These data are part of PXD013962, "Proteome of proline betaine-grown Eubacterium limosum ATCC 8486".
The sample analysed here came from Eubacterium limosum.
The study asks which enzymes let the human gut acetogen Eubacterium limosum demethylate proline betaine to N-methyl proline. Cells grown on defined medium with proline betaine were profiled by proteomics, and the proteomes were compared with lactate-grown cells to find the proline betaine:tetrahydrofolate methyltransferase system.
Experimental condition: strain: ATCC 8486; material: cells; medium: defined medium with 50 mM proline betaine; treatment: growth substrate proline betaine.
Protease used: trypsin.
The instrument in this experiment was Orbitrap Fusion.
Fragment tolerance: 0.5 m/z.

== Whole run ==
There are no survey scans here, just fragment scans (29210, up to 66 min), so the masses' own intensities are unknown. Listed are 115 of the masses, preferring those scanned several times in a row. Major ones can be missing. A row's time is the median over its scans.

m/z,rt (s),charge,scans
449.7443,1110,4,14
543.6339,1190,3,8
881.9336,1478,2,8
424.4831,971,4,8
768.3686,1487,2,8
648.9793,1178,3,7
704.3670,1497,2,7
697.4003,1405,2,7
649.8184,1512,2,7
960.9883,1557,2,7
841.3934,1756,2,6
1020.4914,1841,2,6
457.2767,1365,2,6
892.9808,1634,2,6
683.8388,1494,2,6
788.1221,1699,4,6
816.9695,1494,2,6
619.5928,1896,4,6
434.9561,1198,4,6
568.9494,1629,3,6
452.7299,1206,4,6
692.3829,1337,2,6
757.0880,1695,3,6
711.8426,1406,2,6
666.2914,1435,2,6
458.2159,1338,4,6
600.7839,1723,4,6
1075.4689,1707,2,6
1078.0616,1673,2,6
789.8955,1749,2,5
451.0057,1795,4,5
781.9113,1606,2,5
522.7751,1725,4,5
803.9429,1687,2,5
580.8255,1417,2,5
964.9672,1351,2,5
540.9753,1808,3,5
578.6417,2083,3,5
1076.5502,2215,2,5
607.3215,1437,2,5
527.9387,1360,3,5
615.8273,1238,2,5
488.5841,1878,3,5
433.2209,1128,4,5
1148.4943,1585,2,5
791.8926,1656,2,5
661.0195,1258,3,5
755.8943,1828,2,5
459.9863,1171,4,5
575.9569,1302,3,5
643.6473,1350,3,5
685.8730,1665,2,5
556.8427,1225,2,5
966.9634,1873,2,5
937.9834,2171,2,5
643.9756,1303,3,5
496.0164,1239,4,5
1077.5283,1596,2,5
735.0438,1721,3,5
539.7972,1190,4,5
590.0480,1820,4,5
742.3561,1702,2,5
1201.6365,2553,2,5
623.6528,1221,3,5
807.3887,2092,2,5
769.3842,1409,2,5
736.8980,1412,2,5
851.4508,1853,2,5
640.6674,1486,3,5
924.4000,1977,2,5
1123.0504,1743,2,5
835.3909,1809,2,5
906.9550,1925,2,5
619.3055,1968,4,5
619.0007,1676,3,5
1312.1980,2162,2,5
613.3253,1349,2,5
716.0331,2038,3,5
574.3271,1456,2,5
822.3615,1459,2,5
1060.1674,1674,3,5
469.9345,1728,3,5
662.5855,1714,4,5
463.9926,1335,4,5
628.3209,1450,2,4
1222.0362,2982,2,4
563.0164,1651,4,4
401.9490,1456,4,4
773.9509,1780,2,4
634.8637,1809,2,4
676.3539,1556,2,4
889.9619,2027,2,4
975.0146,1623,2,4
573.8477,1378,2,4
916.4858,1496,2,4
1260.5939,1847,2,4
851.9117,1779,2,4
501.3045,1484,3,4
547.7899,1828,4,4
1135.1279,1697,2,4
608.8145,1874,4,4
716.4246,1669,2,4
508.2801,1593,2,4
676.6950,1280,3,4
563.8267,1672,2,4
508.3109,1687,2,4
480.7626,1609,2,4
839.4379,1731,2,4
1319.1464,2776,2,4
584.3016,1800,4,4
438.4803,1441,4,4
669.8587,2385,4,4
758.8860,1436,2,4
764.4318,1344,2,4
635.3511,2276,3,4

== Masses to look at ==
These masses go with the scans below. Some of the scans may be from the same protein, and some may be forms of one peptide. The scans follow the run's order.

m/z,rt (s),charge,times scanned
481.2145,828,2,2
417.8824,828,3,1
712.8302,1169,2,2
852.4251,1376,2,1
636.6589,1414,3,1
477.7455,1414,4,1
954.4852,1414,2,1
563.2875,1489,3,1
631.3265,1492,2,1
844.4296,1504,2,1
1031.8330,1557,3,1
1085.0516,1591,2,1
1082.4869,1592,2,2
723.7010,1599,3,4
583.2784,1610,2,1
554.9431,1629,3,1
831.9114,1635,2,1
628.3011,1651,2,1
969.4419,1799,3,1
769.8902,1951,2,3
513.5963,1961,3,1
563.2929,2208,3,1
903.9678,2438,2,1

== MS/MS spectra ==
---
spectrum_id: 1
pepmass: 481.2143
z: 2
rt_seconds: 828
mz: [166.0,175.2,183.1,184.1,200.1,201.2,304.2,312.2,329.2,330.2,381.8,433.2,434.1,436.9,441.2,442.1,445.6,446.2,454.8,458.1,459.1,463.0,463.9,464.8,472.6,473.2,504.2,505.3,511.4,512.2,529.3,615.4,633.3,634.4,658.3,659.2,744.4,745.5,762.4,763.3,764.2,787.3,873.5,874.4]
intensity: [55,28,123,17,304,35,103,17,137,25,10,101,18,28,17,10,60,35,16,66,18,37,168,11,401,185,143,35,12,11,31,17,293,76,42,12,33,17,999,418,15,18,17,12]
Ion assignments:
  175.2 y1+ +R
  304.2 y2+ +E
  433.2 y3+ +E
  504.2 y4+ +A
  633.3 y5+ +E
  762.4 y6+ +E
  200.1 b2+ +AQ
  329.2 b3+ +E
  458.1 b4+ +E
  529.3 b5+ +A
  658.3 b6+ +E
  787.3 b7+ +E
  744.4 y6-H2O+
  183.1 b2-NH3+
  472.6 precursor-H2O++
  434.1 y3+ M+1
  459.1 b4+ M+1
  505.3 y4+ M+1
  634.4 y5+ M+1
  659.2 b6+ M+1
  745.5 y6-H2O+ M+1
  763.3 y6+ M+1
Best hit: AQEEAEER
Confidence: high
Source protein: Pyruvate:ferredoxin oxidoreductase (nifJ, A0AAC9W427)

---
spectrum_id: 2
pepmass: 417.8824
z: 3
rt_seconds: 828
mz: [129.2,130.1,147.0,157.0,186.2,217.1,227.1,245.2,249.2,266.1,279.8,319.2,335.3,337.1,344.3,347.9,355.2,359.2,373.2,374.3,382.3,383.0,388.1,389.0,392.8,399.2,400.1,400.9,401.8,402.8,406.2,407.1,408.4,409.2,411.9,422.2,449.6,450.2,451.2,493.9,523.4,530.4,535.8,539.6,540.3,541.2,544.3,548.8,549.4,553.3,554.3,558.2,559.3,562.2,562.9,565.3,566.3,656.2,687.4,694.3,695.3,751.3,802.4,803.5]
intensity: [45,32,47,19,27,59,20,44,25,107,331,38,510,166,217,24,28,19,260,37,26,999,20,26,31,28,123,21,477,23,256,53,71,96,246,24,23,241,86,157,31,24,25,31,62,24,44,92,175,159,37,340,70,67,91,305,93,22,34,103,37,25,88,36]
Ion assignments:
  147.0 y1+ +K
  373.2 y3+ +PE
  279.8 y5++ +GK
  687.4 y6+ +E
  344.3 y6++
  802.4 y7+ +N(deam)
  401.8 y7++
  493.9 y9++ +AL
  266.1 b2+ +HQ
  337.1 b3+ +A
  450.2 b4+ +L
  565.3 b5+ +N(deam)
  694.3 b6+ +E
  751.3 b7+ +G
  553.3 b10++ +KPE
  355.2 y3-H2O+
  540.3 y5-H2O+
  335.3 y6-H2O++
  548.8 y10-H2O++
  319.2 b3-H2O+
  558.2 y10++ or y5+
  411.9 precursor-H2O+++
  374.3 y3+ M+1
  451.2 b4+ M+1
  541.2 y5-H2O+ M+1
  566.3 b5+ M+1
  695.3 b6+ M+1
  803.5 y7+ M+1
Best hit: HQALN(deam)EGKPEK
Confidence: high
Source protein: Elongation factor Ts (tsf, A0AAC9QXP3)

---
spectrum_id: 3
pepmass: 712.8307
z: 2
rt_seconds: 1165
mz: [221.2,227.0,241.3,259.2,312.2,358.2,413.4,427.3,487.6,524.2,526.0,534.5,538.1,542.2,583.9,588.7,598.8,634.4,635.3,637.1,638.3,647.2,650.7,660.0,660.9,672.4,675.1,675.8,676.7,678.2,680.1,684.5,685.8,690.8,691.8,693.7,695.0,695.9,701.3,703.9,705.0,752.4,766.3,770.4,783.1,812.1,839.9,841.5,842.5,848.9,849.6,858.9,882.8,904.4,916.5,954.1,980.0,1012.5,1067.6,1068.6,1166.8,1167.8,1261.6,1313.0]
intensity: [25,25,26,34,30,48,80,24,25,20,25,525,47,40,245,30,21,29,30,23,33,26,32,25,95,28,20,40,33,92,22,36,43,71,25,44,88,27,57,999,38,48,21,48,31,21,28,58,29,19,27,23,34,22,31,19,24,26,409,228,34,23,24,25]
Ion assignments:
  413.4 y3+ +HEK
  542.2 y4+ +E
  770.4 y6+ +EV
  841.5 y7+ +A
  1067.6 y9+ +PE
  534.5 y9++
  583.9 y10++ +V
  358.2 b3+ +EEV
  1012.5 b9+
  752.4 y6-H2O+
  241.3 b2-H2O+
  766.3 b7-H2O+
  427.3 a4+
  703.9 precursor-H2O++
  842.5 y7+ M+1
  1068.6 y9+ M+1
Best hit: EEVPEAEVEHEK
Confidence: high
Source protein: Elongation factor Ts (tsf, A0AAC9QXP3)

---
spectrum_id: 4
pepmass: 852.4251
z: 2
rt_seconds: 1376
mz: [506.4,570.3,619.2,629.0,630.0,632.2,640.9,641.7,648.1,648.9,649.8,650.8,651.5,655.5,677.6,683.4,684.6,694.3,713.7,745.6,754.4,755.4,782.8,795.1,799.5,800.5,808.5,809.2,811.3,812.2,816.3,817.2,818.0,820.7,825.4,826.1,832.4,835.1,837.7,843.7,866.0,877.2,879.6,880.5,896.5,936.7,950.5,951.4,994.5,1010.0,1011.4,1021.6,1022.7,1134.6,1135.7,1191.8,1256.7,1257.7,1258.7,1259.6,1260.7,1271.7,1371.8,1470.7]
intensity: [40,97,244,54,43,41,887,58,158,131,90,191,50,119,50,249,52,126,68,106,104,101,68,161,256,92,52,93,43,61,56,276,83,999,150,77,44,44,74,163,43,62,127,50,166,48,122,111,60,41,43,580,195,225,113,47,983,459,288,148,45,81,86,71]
Ion assignments:
  694.3 y6+
  808.5 y7+ +N
  879.6 y8+ +A
  950.5 y9+ +A
  1021.6 y10+ +A
  1134.6 y11+ +I
  1271.7 y12+ +H
  745.6 y14++ +AM(ox)
  795.1 y15++ +V
  570.3 b5+
  683.4 b6+ +I
  754.4 b7+ +A
  825.4 b8+ +A
  896.5 b9+ +A
  1371.8 b13+
  1470.7 b14+ +V
  1191.8 b12-NH3+
  655.5 a6+
  843.7 precursor-H2O++
  684.6 b6+ M+1
  880.5 y8+ M+1
  1022.7 y10+ M+1
  1135.7 y11+ M+1
Best hit: DVAM(ox)HIAAANPTYVSK
Confidence: high
Source protein: Elongation factor Ts (tsf, A0AAC9QXP3)

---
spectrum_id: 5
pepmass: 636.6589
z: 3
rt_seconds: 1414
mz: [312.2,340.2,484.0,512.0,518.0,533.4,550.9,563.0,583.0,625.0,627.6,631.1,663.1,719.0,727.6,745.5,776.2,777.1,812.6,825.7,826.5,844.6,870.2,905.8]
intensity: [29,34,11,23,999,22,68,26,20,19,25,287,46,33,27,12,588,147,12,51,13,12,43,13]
Ion assignments:
  563.0 y9++
  627.6 y10++ +E
  663.1 y11++ +A
  727.6 y12++ +E
  776.2 y13++ +P
  518.0 y13+++
  825.7 y14++ +V
  550.9 y14+++
  340.2 b3-H2O+
Best hit: EEVPEAEVEHEKEILK
Confidence: fairly high
Source protein: Elongation factor Ts (tsf, A0AAC9QXP3)

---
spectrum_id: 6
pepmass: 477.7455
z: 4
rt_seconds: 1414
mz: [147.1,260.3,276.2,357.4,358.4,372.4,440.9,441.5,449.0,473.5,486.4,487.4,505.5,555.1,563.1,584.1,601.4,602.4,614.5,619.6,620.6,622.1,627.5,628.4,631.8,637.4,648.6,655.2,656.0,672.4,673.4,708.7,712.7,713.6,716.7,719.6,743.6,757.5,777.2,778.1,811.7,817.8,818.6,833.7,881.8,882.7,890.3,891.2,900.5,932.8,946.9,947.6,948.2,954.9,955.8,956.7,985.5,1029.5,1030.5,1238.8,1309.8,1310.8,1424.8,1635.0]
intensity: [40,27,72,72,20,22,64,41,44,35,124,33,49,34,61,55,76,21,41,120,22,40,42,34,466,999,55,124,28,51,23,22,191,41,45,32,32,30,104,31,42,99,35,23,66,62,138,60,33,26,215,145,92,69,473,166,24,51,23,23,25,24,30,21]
Ion assignments:
  147.1 y1+ +K
  260.3 y2+ +L
  449.0 y7++
  563.1 y9++ +VE
  627.5 y10++ +E
  890.3 y15++
  655.2 b6+
  637.4 b6-H2O+
  656.0 b6+ M+1
Best hit: EEVPEAEVEHEKEILK
Confidence: high
Source protein: Elongation factor Ts (tsf, A0AAC9QXP3)

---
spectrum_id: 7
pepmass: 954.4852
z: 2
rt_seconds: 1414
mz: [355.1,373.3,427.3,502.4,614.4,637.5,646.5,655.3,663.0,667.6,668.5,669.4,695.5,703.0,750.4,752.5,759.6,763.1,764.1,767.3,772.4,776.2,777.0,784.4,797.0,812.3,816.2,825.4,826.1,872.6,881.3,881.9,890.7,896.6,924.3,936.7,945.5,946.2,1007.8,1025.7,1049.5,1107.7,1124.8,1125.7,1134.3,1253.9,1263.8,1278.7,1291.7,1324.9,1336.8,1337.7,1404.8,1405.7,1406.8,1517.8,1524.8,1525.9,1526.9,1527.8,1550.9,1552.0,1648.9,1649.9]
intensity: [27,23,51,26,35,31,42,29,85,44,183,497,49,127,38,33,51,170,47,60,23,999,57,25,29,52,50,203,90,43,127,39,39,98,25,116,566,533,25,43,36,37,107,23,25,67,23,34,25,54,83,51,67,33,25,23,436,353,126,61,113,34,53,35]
Against scan 3, the neutral mass is about 483.31 Da heavier. Shifted by that mass: that scan's y3+ to 896.6 (y7+ here), y4+ to 1025.7 (y8+ here), y6+ to 1253.9 (y10+ here), y7+ to 1324.9 (y11+ here), y9+ to 1550.9 (y13+ here).
Ion assignments:
  373.3 y3+ +ILK
  502.4 y4+ +E
  759.6 y6+ +EK
  896.6 y7+ +H
  1025.7 y8+ +E
  1124.8 y9+ +V
  1253.9 y10+ +E
  1324.9 y11+ +A
  663.0 y11++
  1550.9 y13+ +PE
  776.2 y13++
  655.3 b6+
  784.4 b7+ +E
  1278.7 b11+
  1648.9 b14+ +KEI
  1007.8 y8-H2O+
  1107.7 y9-NH3+
  637.5 b6-H2O+
  1517.8 b13-H2O+
  427.3 a4+
  825.4 y14++ or b14++
  881.3 y15-H2O++ or b15++
  945.5 precursor-H2O++
  1125.7 y9+ M+1
  1552.0 y13+ M+1
Best hit: EEVPEAEVEHEKEILK
Confidence: high
Source protein: Elongation factor Ts (tsf, A0AAC9QXP3)

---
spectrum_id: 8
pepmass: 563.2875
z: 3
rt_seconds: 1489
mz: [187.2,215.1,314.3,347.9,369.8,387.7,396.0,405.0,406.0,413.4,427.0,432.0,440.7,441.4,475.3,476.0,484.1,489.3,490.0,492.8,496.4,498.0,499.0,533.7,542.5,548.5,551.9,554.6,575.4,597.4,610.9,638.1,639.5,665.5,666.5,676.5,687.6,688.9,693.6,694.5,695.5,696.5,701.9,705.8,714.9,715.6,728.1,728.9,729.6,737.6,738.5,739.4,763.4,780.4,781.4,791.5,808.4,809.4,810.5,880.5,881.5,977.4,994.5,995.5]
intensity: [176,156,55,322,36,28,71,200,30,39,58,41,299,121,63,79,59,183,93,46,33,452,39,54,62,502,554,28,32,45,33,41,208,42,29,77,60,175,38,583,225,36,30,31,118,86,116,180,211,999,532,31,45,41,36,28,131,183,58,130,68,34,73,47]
Compared with scan 4, the neutral mass is about 15.99 Da lighter. Shared peaks include scan 4's y6+ and y7+. Shifted by that mass, divided by the ion's charge: scan 4's b8+ to 809.4, b9+ to 880.5, y14++ to 737.6.
Ion assignments:
  496.4 y4+
  597.4 y5+ +T
  694.5 y6+ +P
  347.9 y6++
  808.4 y7+ +N
  476.0 y9++ +AA
  701.9 y13++
  737.6 y14++ +A
  215.1 b2+ +DV
  369.8 b7++
  809.4 b8+ +A
  880.5 b9+ +A
  994.5 b10+ +N
  498.0 b10++
  728.1 b14++
  676.5 y6-H2O+
  187.2 a2+
  639.5 a6+
  405.0 y7++ or b8++
  440.7 b9++ or y8++
  695.5 y6+ M+1
  810.5 b8+ M+1
  881.5 b9+ M+1
  995.5 b10+ M+1
Best hit: DVAMHIAAANPTYVSK
Confidence: high
Source protein: Elongation factor Ts (tsf, A0AAC9QXP3)

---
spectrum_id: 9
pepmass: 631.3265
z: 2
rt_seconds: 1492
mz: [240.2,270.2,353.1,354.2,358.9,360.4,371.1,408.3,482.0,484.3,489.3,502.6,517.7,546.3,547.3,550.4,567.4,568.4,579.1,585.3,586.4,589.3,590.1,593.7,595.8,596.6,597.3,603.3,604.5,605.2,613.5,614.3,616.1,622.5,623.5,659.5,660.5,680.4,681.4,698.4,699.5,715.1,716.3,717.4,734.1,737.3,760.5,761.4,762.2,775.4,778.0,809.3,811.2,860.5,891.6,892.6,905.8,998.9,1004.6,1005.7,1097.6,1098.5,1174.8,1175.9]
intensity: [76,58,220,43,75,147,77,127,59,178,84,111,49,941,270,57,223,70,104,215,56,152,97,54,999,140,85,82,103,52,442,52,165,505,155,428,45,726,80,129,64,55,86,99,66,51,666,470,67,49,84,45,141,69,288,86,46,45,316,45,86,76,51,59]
Ion assignments:
  360.4 y3+ +NVK
  489.3 y4+ +E
  546.3 y5+ +G
  659.5 y6+ +I
  760.5 y7+ +T
  891.6 y8+ +M
  1004.6 y9+ +I
  603.3 b5+
  240.2 b2-H2O+
  484.3 b4-H2O+
  698.4 b6-H2O+
  1097.6 b10-H2O+
  622.5 precursor-H2O++
  547.3 y5+ M+1
  660.5 y6+ M+1
  892.6 y8+ M+1
  1005.7 y9+ M+1
Best hit: EQIMTIGENVK
Confidence: high
Source protein: Elongation factor Ts (tsf, A0AAC9QXP3)

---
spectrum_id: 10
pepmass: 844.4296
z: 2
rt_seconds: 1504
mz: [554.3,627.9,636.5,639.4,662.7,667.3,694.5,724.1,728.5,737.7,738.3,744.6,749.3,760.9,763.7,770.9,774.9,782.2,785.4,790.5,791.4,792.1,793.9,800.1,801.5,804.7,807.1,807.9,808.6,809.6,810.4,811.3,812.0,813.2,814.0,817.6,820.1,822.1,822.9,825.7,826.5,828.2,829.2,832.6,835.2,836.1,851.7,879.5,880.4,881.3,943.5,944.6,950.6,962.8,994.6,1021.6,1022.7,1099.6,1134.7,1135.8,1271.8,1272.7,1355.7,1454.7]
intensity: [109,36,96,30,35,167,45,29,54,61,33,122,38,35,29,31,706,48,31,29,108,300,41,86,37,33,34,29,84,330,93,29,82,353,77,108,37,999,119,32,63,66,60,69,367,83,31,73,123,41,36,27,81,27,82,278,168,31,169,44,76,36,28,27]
The same neutral mass as scan 8, at another charge and at about the same time. The peaks in common include that scan's b8+, b9+, b10+, y6+ and y7+.
Ion assignments:
  694.5 y6+
  808.6 y7+ +N
  879.5 y8+ +A
  950.6 y9+ +A
  1021.6 y10+ +A
  1134.7 y11+ +I
  1271.8 y12+ +H
  636.5 y12++
  554.3 b5+
  667.3 b6+ +I
  738.3 b7+ +A
  809.6 b8+ +A
  880.4 b9+ +A
  994.6 b10+ +N
  1355.7 b13+ +PTY
  1454.7 b14+ +V
  790.5 y7-H2O+
  639.4 a6+
  791.4 b8-H2O+ or y7-NH3+
  835.2 precursor-H2O++
  881.3 b9+ M+1
  1022.7 y10+ M+1
  1135.8 y11+ M+1
  1272.7 y12+ M+1
Best hit: DVAMHIAAANPTYVSK
Confidence: high
Source protein: Elongation factor Ts (tsf, A0AAC9QXP3)

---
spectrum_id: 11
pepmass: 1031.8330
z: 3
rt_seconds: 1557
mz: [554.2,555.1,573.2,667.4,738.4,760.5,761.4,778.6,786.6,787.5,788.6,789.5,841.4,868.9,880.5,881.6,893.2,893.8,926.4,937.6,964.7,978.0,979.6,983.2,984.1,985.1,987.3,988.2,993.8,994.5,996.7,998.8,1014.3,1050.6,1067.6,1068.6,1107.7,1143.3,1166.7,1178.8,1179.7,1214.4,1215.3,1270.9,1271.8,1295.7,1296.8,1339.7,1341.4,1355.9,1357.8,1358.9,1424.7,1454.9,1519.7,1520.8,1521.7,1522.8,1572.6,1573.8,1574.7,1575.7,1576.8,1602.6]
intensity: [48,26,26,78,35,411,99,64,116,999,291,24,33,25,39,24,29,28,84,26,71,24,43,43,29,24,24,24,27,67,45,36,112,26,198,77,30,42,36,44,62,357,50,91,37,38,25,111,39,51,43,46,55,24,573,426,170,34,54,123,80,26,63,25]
Compared with scan 10, the neutral mass is about 1405.63 Da heavier. Recurring here: scan 10's b5+, b6+, b7+, b9+, b10+ and b14+. Shifted by that mass, divided by the ion's charge: that scan's y12++ to 1339.7 (y24++ here).
Ion assignments:
  841.4 y7+
  1067.6 y9+ +PE
  1166.7 y10+ +V
  1295.7 y11+ +E
  1424.7 y12+ +E
  1107.7 y19++
  1143.3 y20++ +A
  1178.8 y21++ +A
  1214.4 y22++ +A
  1270.9 y23++ +I
  1339.7 y24++ +H
  554.2 b5+
  667.4 b6+ +I
  738.4 b7+ +A
  880.5 b9+ +AA
  994.5 b10+ +N
  1454.9 b14+
  1014.3 b19++
  881.6 b9+ M+1
  1068.6 y9+ M+1
  1296.8 y11+ M+1
Best hit: DVAMHIAAANPTYVSKEEVPEAEVEHEK
Confidence: high
Source protein: Elongation factor Ts (tsf, A0AAC9QXP3)

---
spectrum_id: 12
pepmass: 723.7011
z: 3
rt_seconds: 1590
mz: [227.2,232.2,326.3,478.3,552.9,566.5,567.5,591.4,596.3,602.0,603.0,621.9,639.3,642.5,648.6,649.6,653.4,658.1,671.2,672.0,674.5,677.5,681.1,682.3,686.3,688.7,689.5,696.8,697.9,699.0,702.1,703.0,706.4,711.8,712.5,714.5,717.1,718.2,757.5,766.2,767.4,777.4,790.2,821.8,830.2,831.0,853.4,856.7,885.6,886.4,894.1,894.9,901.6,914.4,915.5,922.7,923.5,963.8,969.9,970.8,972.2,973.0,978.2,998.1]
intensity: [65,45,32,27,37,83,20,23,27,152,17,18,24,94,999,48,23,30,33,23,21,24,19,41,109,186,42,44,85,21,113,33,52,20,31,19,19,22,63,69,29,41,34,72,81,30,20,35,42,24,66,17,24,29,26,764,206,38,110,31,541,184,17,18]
Ion assignments:
  232.2 y2+ +GR
  478.3 y4+ +MD
  777.4 y7+ +SVI
  914.4 y8+ +H
  566.5 y10++ +GC(cam)
  602.0 y11++ +A
  702.1 y13++ +SI
  830.2 y15++ +QQ
  894.1 y16++ +Q
  922.7 y17++ +G
  972.2 y18++ +V
  648.6 y18+++
  686.3 y19+++ +L
  227.2 b2+ +LL
  326.3 b3+ +V
  639.3 b6+ +GQQ
  969.9 b18++
  642.5 y18-H2O+++
  688.7 b13-NH3++
Best hit: LLVGQQQSIAGC(cam)HSVIMDGR
Confidence: high
Source protein: Cytidylate kinase (cmk, A0AAC9W4U7)

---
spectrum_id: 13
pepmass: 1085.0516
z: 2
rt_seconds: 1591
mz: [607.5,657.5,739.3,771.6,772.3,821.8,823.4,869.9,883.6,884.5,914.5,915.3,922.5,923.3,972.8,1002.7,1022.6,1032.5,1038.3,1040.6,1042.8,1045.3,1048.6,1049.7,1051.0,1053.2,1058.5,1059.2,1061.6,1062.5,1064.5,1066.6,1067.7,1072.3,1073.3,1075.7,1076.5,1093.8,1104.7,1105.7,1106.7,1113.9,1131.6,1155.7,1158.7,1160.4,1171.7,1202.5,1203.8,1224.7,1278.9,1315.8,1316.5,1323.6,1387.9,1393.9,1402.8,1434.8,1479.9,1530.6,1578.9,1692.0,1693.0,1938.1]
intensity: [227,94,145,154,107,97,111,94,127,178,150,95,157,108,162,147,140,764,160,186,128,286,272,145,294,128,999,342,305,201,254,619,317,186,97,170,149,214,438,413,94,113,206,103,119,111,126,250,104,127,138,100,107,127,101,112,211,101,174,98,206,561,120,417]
Ion assignments:
  914.5 y8+
  1131.6 y10+ +GC(cam)
  1202.5 y11+ +A
  1315.8 y12+ +I
  1402.8 y13+ +S
  922.5 y17++
  1479.9 b14+
  1578.9 b15+ +V
  1692.0 b16+ +I
  1938.1 b18+ +MD
  915.3 y8+ M+1
  1693.0 b16+ M+1
Best hit: LLVGQQQSIAGC(cam)HSVIMDGR
Confidence: high
Source protein: Cytidylate kinase (cmk, A0AAC9W4U7)

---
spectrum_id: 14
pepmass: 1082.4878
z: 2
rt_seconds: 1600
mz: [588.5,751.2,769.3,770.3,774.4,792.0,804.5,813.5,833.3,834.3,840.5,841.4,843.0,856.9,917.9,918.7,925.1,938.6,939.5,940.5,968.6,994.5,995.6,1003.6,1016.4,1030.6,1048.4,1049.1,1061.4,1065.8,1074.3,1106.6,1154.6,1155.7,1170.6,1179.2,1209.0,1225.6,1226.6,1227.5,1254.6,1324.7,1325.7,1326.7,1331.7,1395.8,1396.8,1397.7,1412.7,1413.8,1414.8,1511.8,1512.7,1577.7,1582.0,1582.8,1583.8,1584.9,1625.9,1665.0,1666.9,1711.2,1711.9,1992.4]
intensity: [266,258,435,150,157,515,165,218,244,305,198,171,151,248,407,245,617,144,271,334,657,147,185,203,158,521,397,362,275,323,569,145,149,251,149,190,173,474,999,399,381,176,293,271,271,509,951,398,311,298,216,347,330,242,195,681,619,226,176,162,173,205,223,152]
Ion assignments:
  588.5 y4+
  774.4 y5+ +W
  994.5 y7+ +GY
  1154.6 y8+ +C(cam)
  1225.6 y9+ +A
  1324.7 y10+ +V
  1395.8 y11+ +A
  769.3 b7+
  840.5 b8+ +A
  939.5 b9+ +V
  1170.6 b11+ +AC(cam)
  995.6 b17++
  751.2 b7-H2O+
  770.3 b7+ M+1
Best hit: TQSHEADAVAC(cam)GYWHLYR
Confidence: high
Source protein: Pyruvate:ferredoxin oxidoreductase (nifJ, A0AAC9W427)

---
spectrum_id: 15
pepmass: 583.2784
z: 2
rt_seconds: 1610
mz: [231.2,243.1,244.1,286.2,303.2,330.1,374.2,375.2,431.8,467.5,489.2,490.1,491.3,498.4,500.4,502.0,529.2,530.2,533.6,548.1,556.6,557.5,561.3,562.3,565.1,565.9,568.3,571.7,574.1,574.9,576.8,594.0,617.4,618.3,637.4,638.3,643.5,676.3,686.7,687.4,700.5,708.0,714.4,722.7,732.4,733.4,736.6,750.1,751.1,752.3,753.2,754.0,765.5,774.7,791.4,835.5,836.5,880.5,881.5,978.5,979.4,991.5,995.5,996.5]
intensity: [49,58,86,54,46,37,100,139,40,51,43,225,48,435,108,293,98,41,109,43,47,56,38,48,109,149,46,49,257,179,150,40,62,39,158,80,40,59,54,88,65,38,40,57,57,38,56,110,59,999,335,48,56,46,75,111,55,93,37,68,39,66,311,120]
Ion assignments:
  375.2 y3+ +SIR
  637.4 y5+ +FD
  752.3 y6+ +D
  880.5 y7+ +Q
  995.5 y8+ +D
  498.4 y8++
  286.2 b3+ +GID
  529.2 b5+ +QD
  676.3 b6+ +F
  791.4 b7+ +D
  991.5 b9+ +SI
  978.5 y8-NH3+
  574.1 precursor-H2O++
  530.2 b5+ M+1
  638.3 y5+ M+1
  753.2 y6+ M+1
  881.5 y7+ M+1
  979.4 y8-NH3+ M+1
  996.5 y8+ M+1
Best hit: GIDQDFDSIR
Confidence: high
Source protein: Cytidylate kinase (cmk, A0AAC9W4U7)

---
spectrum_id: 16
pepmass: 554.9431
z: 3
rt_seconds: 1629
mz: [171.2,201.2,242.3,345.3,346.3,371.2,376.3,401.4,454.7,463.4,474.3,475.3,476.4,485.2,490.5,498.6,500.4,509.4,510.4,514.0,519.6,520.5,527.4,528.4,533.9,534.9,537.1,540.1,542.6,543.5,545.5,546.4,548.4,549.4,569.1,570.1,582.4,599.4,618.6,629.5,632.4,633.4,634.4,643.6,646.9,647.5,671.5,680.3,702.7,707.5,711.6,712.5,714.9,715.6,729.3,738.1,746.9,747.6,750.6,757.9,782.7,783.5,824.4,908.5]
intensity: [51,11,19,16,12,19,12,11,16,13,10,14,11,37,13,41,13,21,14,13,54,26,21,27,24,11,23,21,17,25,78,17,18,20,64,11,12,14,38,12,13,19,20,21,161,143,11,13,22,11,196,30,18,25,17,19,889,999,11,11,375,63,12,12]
Ion assignments:
  519.6 y9++
  569.1 y10++ +V
  618.6 y11++ +V
  646.9 y12++ +G
  711.6 y13++ +E
  746.9 y14++ +A
  498.6 y14+++
  782.7 y15++ +A
  171.2 b2+ +VA
  527.4 b6+
  528.4 y5-NH3+
  509.4 b6-H2O+
Best hit: VAAEGVVESYIHM(ox)GGK
Confidence: high
Source protein: Elongation factor Ts (tsf, A0AAC9QXP3)

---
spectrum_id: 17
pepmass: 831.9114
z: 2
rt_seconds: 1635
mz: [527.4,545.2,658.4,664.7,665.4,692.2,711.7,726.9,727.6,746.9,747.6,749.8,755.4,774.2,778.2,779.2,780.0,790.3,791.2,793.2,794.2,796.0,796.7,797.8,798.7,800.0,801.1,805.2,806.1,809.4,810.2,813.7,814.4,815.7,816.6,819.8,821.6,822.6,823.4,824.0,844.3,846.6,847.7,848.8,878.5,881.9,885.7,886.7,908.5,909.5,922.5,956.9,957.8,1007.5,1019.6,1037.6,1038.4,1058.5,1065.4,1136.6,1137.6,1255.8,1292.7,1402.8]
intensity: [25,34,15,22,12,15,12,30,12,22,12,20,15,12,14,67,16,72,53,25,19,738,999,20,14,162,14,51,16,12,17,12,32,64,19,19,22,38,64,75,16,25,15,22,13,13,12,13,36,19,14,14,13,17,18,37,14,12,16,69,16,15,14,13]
Ion assignments:
  545.2 y5+
  821.6 y7+ +YI
  908.5 y8+ +S
  1037.6 y9+ +E
  1136.6 y10+ +V
  746.9 y14++
  527.4 b6+
  814.4 a9+
  909.5 y8+ M+1
  1038.4 y9+ M+1
  1137.6 y10+ M+1
Best hit: VAAEGVVESYIHM(ox)GGK
Confidence: fairly high
Source protein: Elongation factor Ts (tsf, A0AAC9QXP3)

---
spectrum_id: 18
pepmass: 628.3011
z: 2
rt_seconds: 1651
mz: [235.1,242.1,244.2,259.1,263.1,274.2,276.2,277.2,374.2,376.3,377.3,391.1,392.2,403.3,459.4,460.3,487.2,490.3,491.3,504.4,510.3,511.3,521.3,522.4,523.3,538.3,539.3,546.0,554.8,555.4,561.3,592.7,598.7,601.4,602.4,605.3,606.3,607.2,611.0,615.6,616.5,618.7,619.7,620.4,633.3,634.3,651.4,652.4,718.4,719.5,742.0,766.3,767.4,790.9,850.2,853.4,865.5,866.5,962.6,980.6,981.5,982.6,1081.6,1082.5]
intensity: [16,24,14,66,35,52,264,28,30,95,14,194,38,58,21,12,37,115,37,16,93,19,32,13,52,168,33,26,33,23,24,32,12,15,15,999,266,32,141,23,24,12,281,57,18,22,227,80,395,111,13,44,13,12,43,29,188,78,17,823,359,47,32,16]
Ion assignments:
  274.2 y2+ +VR
  403.3 y3+ +E
  490.3 y4+ +S
  605.3 y5+ +N(deam)
  718.4 y6+ +I
  865.5 y7+ +F
  980.6 y8+ +D
  276.2 b2+ +FQ
  391.1 b3+ +D
  538.3 b4+ +F
  651.4 b5+ +I
  766.3 b6+ +N(deam)
  853.4 b7+ +S
  1081.6 b9+ +EV
  259.1 b2-NH3+
  374.2 b3-NH3+
  521.3 b4-NH3+
  634.3 b5-NH3+
  510.3 a4+
  619.7 precursor-H2O++
  392.2 b3+ M+1
  491.3 y4+ M+1
  522.4 b4-NH3+ M+1
  539.3 b4+ M+1
  606.3 y5+ M+1
  652.4 b5+ M+1
  719.5 y6+ M+1
  767.4 b6+ M+1
  866.5 y7+ M+1
  981.5 y8+ M+1
  1082.5 b9+ M+1
Best hit: FQDFIN(deam)SEVR
Confidence: high
Source protein: Pyruvate:ferredoxin oxidoreductase (nifJ, A0AAC9W427)

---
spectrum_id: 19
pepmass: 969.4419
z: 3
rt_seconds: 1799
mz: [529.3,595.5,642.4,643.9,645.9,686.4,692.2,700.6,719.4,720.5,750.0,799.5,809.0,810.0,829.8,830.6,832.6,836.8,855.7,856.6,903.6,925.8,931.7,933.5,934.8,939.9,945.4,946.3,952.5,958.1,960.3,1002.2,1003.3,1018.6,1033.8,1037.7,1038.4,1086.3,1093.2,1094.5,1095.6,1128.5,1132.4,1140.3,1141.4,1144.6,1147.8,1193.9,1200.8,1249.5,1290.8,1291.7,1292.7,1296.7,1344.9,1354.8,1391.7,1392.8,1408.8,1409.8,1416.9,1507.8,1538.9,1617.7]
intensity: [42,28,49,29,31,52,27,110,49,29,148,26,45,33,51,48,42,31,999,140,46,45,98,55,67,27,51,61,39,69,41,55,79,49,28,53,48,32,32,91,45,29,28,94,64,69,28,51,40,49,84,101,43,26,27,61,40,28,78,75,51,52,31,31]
Ion assignments:
  719.4 y7+
  832.6 y8+ +I
  903.6 y9+ +A
  1018.6 y10+ +D
  1408.8 y13+ +C(cam)TE
  1507.8 y14+ +V
  952.5 y18++
  1132.4 b9+
  700.6 b12++ +GPL
  750.0 b13++ +V
  1094.5 b19++
  720.5 y7+ M+1
  1409.8 y13+ M+1
Best hit: DYNDSHRDEGPLVC(cam)TEDAIVVDTTGK
Confidence: high
Source protein: Cytidylate kinase (cmk, A0AAC9W4U7)

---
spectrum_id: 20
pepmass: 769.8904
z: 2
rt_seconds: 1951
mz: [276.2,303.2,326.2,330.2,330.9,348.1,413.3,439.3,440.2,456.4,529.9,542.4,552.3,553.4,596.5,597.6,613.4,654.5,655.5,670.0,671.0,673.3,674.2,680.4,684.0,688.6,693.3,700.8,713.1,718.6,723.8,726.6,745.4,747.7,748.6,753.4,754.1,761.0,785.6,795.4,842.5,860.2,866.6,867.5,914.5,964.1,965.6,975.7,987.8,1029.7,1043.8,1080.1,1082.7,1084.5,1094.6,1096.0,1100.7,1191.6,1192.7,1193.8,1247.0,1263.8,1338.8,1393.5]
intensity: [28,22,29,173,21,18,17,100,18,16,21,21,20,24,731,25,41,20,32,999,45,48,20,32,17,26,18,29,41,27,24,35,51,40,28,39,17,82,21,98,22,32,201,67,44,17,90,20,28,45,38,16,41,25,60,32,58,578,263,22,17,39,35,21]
Ion assignments:
  276.2 y2+ +EK
  439.3 y3+ +Y
  680.4 y5+ +QL
  795.4 y6+ +D
  866.6 y7+ +A
  965.6 y8+ +V
  1094.6 y9+ +E
  1191.6 y10+ +P
  596.5 y10++
  1338.8 y11+ +F
  670.0 y11++
  673.3 b6+
  1100.7 b10+
  1263.8 b11+ +Y
  330.2 b3-H2O+
  655.5 b6-H2O+
  726.6 b7-H2O+
  1082.7 b10-H2O+
  761.0 precursor-H2O++
  440.2 y3+ M+1
  674.2 b6+ M+1
  867.5 y7+ M+1
  1192.7 y10+ M+1
Best hit: LSFPEVADQLYEK
Confidence: high
Source protein: Pyruvate:ferredoxin oxidoreductase (nifJ, A0AAC9W427)

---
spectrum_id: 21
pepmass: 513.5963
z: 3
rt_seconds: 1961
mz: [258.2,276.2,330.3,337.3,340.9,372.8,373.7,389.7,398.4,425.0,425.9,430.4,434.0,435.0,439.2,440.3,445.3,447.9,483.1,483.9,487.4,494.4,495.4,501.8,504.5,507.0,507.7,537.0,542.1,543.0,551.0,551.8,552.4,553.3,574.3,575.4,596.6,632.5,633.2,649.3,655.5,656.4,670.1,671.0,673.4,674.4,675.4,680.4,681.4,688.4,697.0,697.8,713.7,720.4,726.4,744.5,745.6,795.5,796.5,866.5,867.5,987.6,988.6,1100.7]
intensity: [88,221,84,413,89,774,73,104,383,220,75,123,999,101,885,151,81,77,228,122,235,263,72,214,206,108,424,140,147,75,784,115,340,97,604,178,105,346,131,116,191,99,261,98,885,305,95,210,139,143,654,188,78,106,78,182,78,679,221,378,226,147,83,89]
The same neutral mass as scan 20, in a different charge state and at about the same time. Recurring here: that scan's b10+, y2+, y3+, y5+, y6+, y7+, y10++ and y11++.
Ion assignments:
  276.2 y2+ +EK
  439.2 y3+ +Y
  552.4 y4+ +L
  680.4 y5+ +Q
  340.9 y5++
  795.5 y6+ +D
  398.4 y6++
  866.5 y7+ +A
  434.0 y7++
  596.6 y10++ +PEV
  670.1 y11++ +F
  713.7 y12++ +S
  445.3 b4+
  574.3 b5+ +E
  673.4 b6+ +V
  337.3 b6++
  744.5 b7+ +A
  372.8 b7++
  430.4 b8++ +D
  987.6 b9+ +Q
  494.4 b9++
  1100.7 b10+ +L
  551.0 b10++
  632.5 b11++ +Y
  697.0 b12++ +E
  258.2 y2-H2O+
  425.0 y7-H2O++
  330.3 b3-H2O+
  726.4 b7-H2O+
  542.1 b10-H2O++
  507.7 precursor-H2O+++
  440.3 y3+ M+1
  553.3 y4+ M+1
  575.4 b5+ M+1
  674.4 b6+ M+1
  745.6 b7+ M+1
  796.5 y6+ M+1
  867.5 y7+ M+1
  988.6 b9+ M+1
Best hit: LSFPEVADQLYEK
Confidence: high
Source protein: Pyruvate:ferredoxin oxidoreductase (nifJ, A0AAC9W427)

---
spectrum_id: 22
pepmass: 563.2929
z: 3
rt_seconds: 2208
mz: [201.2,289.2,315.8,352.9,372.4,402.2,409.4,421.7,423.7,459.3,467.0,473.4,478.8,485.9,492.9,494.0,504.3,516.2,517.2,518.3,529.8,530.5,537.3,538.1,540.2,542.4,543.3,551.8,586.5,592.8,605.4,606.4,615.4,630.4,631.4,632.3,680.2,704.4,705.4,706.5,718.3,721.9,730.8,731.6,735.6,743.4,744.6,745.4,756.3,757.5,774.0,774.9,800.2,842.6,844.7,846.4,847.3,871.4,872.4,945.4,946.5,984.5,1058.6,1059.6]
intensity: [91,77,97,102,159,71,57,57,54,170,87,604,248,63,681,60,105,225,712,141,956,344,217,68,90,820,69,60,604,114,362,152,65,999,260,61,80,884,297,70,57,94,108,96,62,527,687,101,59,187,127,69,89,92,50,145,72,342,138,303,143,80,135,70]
Ion assignments:
  402.2 y3+ +NIR
  517.2 y4+ +D
  630.4 y5+ +L
  315.8 y5++
  743.4 y6+ +I
  372.4 y6++
  842.6 y7+ +V
  421.7 y7++
  485.9 y8++ +Q
  615.4 y10++ +VC(cam)
  744.6 y12++ +EE
  201.2 b2+ +SI
  459.3 b4+ +EE
  718.3 b6+ +VC(cam)
  846.4 b7+ +Q
  423.7 b7++
  945.4 b8+ +V
  473.4 b8++
  1058.6 b9+ +I
  529.8 b9++
  586.5 b10++ +L
  757.5 b13++ +DNI
  735.6 y12-H2O++
  540.2 b5-H2O+
  518.3 y4+ M+1
  631.4 y5+ M+1
  847.3 b7+ M+1
  946.5 b8+ M+1
  1059.6 b9+ M+1
Best hit: SIEEVC(cam)QVILDNIR
Confidence: high
Source protein: Cytidylate kinase (cmk, A0AAC9W4U7)

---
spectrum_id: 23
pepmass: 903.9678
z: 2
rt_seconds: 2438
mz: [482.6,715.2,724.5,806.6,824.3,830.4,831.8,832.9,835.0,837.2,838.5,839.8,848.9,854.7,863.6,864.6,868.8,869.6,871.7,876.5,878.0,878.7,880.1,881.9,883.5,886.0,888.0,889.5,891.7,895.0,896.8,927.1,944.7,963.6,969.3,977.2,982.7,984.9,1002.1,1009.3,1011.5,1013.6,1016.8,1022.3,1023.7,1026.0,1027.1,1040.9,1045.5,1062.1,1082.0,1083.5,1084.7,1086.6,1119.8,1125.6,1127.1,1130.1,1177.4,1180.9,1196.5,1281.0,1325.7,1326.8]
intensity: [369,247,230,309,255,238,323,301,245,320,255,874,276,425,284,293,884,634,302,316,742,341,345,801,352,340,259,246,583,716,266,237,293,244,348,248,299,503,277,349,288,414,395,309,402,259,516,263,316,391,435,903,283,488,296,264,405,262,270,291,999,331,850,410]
Ion assignments:
  969.3 y8+
  1083.5 y9+ +N
  1196.5 y10+ +I
  1325.7 y11+ +E
  724.5 b7+
  838.5 b8+ +N
  895.0 precursor-H2O++
  1084.7 y9+ M+1
  1326.8 y11+ M+1
Best hit: IGVLVEINC(cam)ETDFVAK
Confidence: fairly high
Source protein: Elongation factor Ts (tsf, A0AAC9QXP3)

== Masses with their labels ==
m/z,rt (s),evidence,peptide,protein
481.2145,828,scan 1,AQEEAEER,nifJ
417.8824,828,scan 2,HQALN(deam)EGKPEK,tsf
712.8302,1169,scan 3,EEVPEAEVEHEK,tsf
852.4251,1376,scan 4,DVAM(ox)HIAAANPTYVSK,tsf
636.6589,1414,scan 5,EEVPEAEVEHEKEILK,tsf
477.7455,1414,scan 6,EEVPEAEVEHEKEILK,tsf
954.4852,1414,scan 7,EEVPEAEVEHEKEILK,tsf
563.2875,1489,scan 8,DVAMHIAAANPTYVSK,tsf
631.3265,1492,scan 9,EQIMTIGENVK,tsf
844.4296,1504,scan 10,DVAMHIAAANPTYVSK,tsf
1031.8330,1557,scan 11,DVAMHIAAANPTYVSKEEVPEAEVEHEK,tsf
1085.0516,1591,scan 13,LLVGQQQSIAGC(cam)HSVIMDGR,cmk
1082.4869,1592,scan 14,TQSHEADAVAC(cam)GYWHLYR,nifJ
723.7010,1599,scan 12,LLVGQQQSIAGC(cam)HSVIMDGR,cmk
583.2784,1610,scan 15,GIDQDFDSIR,cmk
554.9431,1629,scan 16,VAAEGVVESYIHM(ox)GGK,tsf
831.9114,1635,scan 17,VAAEGVVESYIHM(ox)GGK,tsf
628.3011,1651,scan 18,FQDFIN(deam)SEVR,nifJ
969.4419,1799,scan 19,DYNDSHRDEGPLVC(cam)TEDAIVVDTTGK,cmk
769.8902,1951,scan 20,LSFPEVADQLYEK,nifJ
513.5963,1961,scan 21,LSFPEVADQLYEK,nifJ
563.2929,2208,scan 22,SIEEVC(cam)QVILDNIR,cmk
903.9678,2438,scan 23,IGVLVEINC(cam)ETDFVAK,tsf

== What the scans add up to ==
- Scans 1, 14, 18, 20 and 21: 4 peptides of Pyruvate:ferredoxin oxidoreductase (nifJ, A0AAC9W427). These scans cover residues 1089-1106, 1131-1140 and 1146-1166 of its 1178 residues.
- Scans 2, 3, 4, 5, 6, 7, 8, 9, 10, 11, 16, 17 and 23: 8 peptides of Elongation factor Ts (tsf, A0AAC9QXP3). These scans cover residues 53-84, 94-136 and 174-184 of its 213 residues.
- Scans 12, 13, 15, 19 and 22: 4 peptides of Cytidylate kinase (cmk, A0AAC9W4U7). These scans cover residues 103-122, 157-166 and 173-212 of its 219 residues.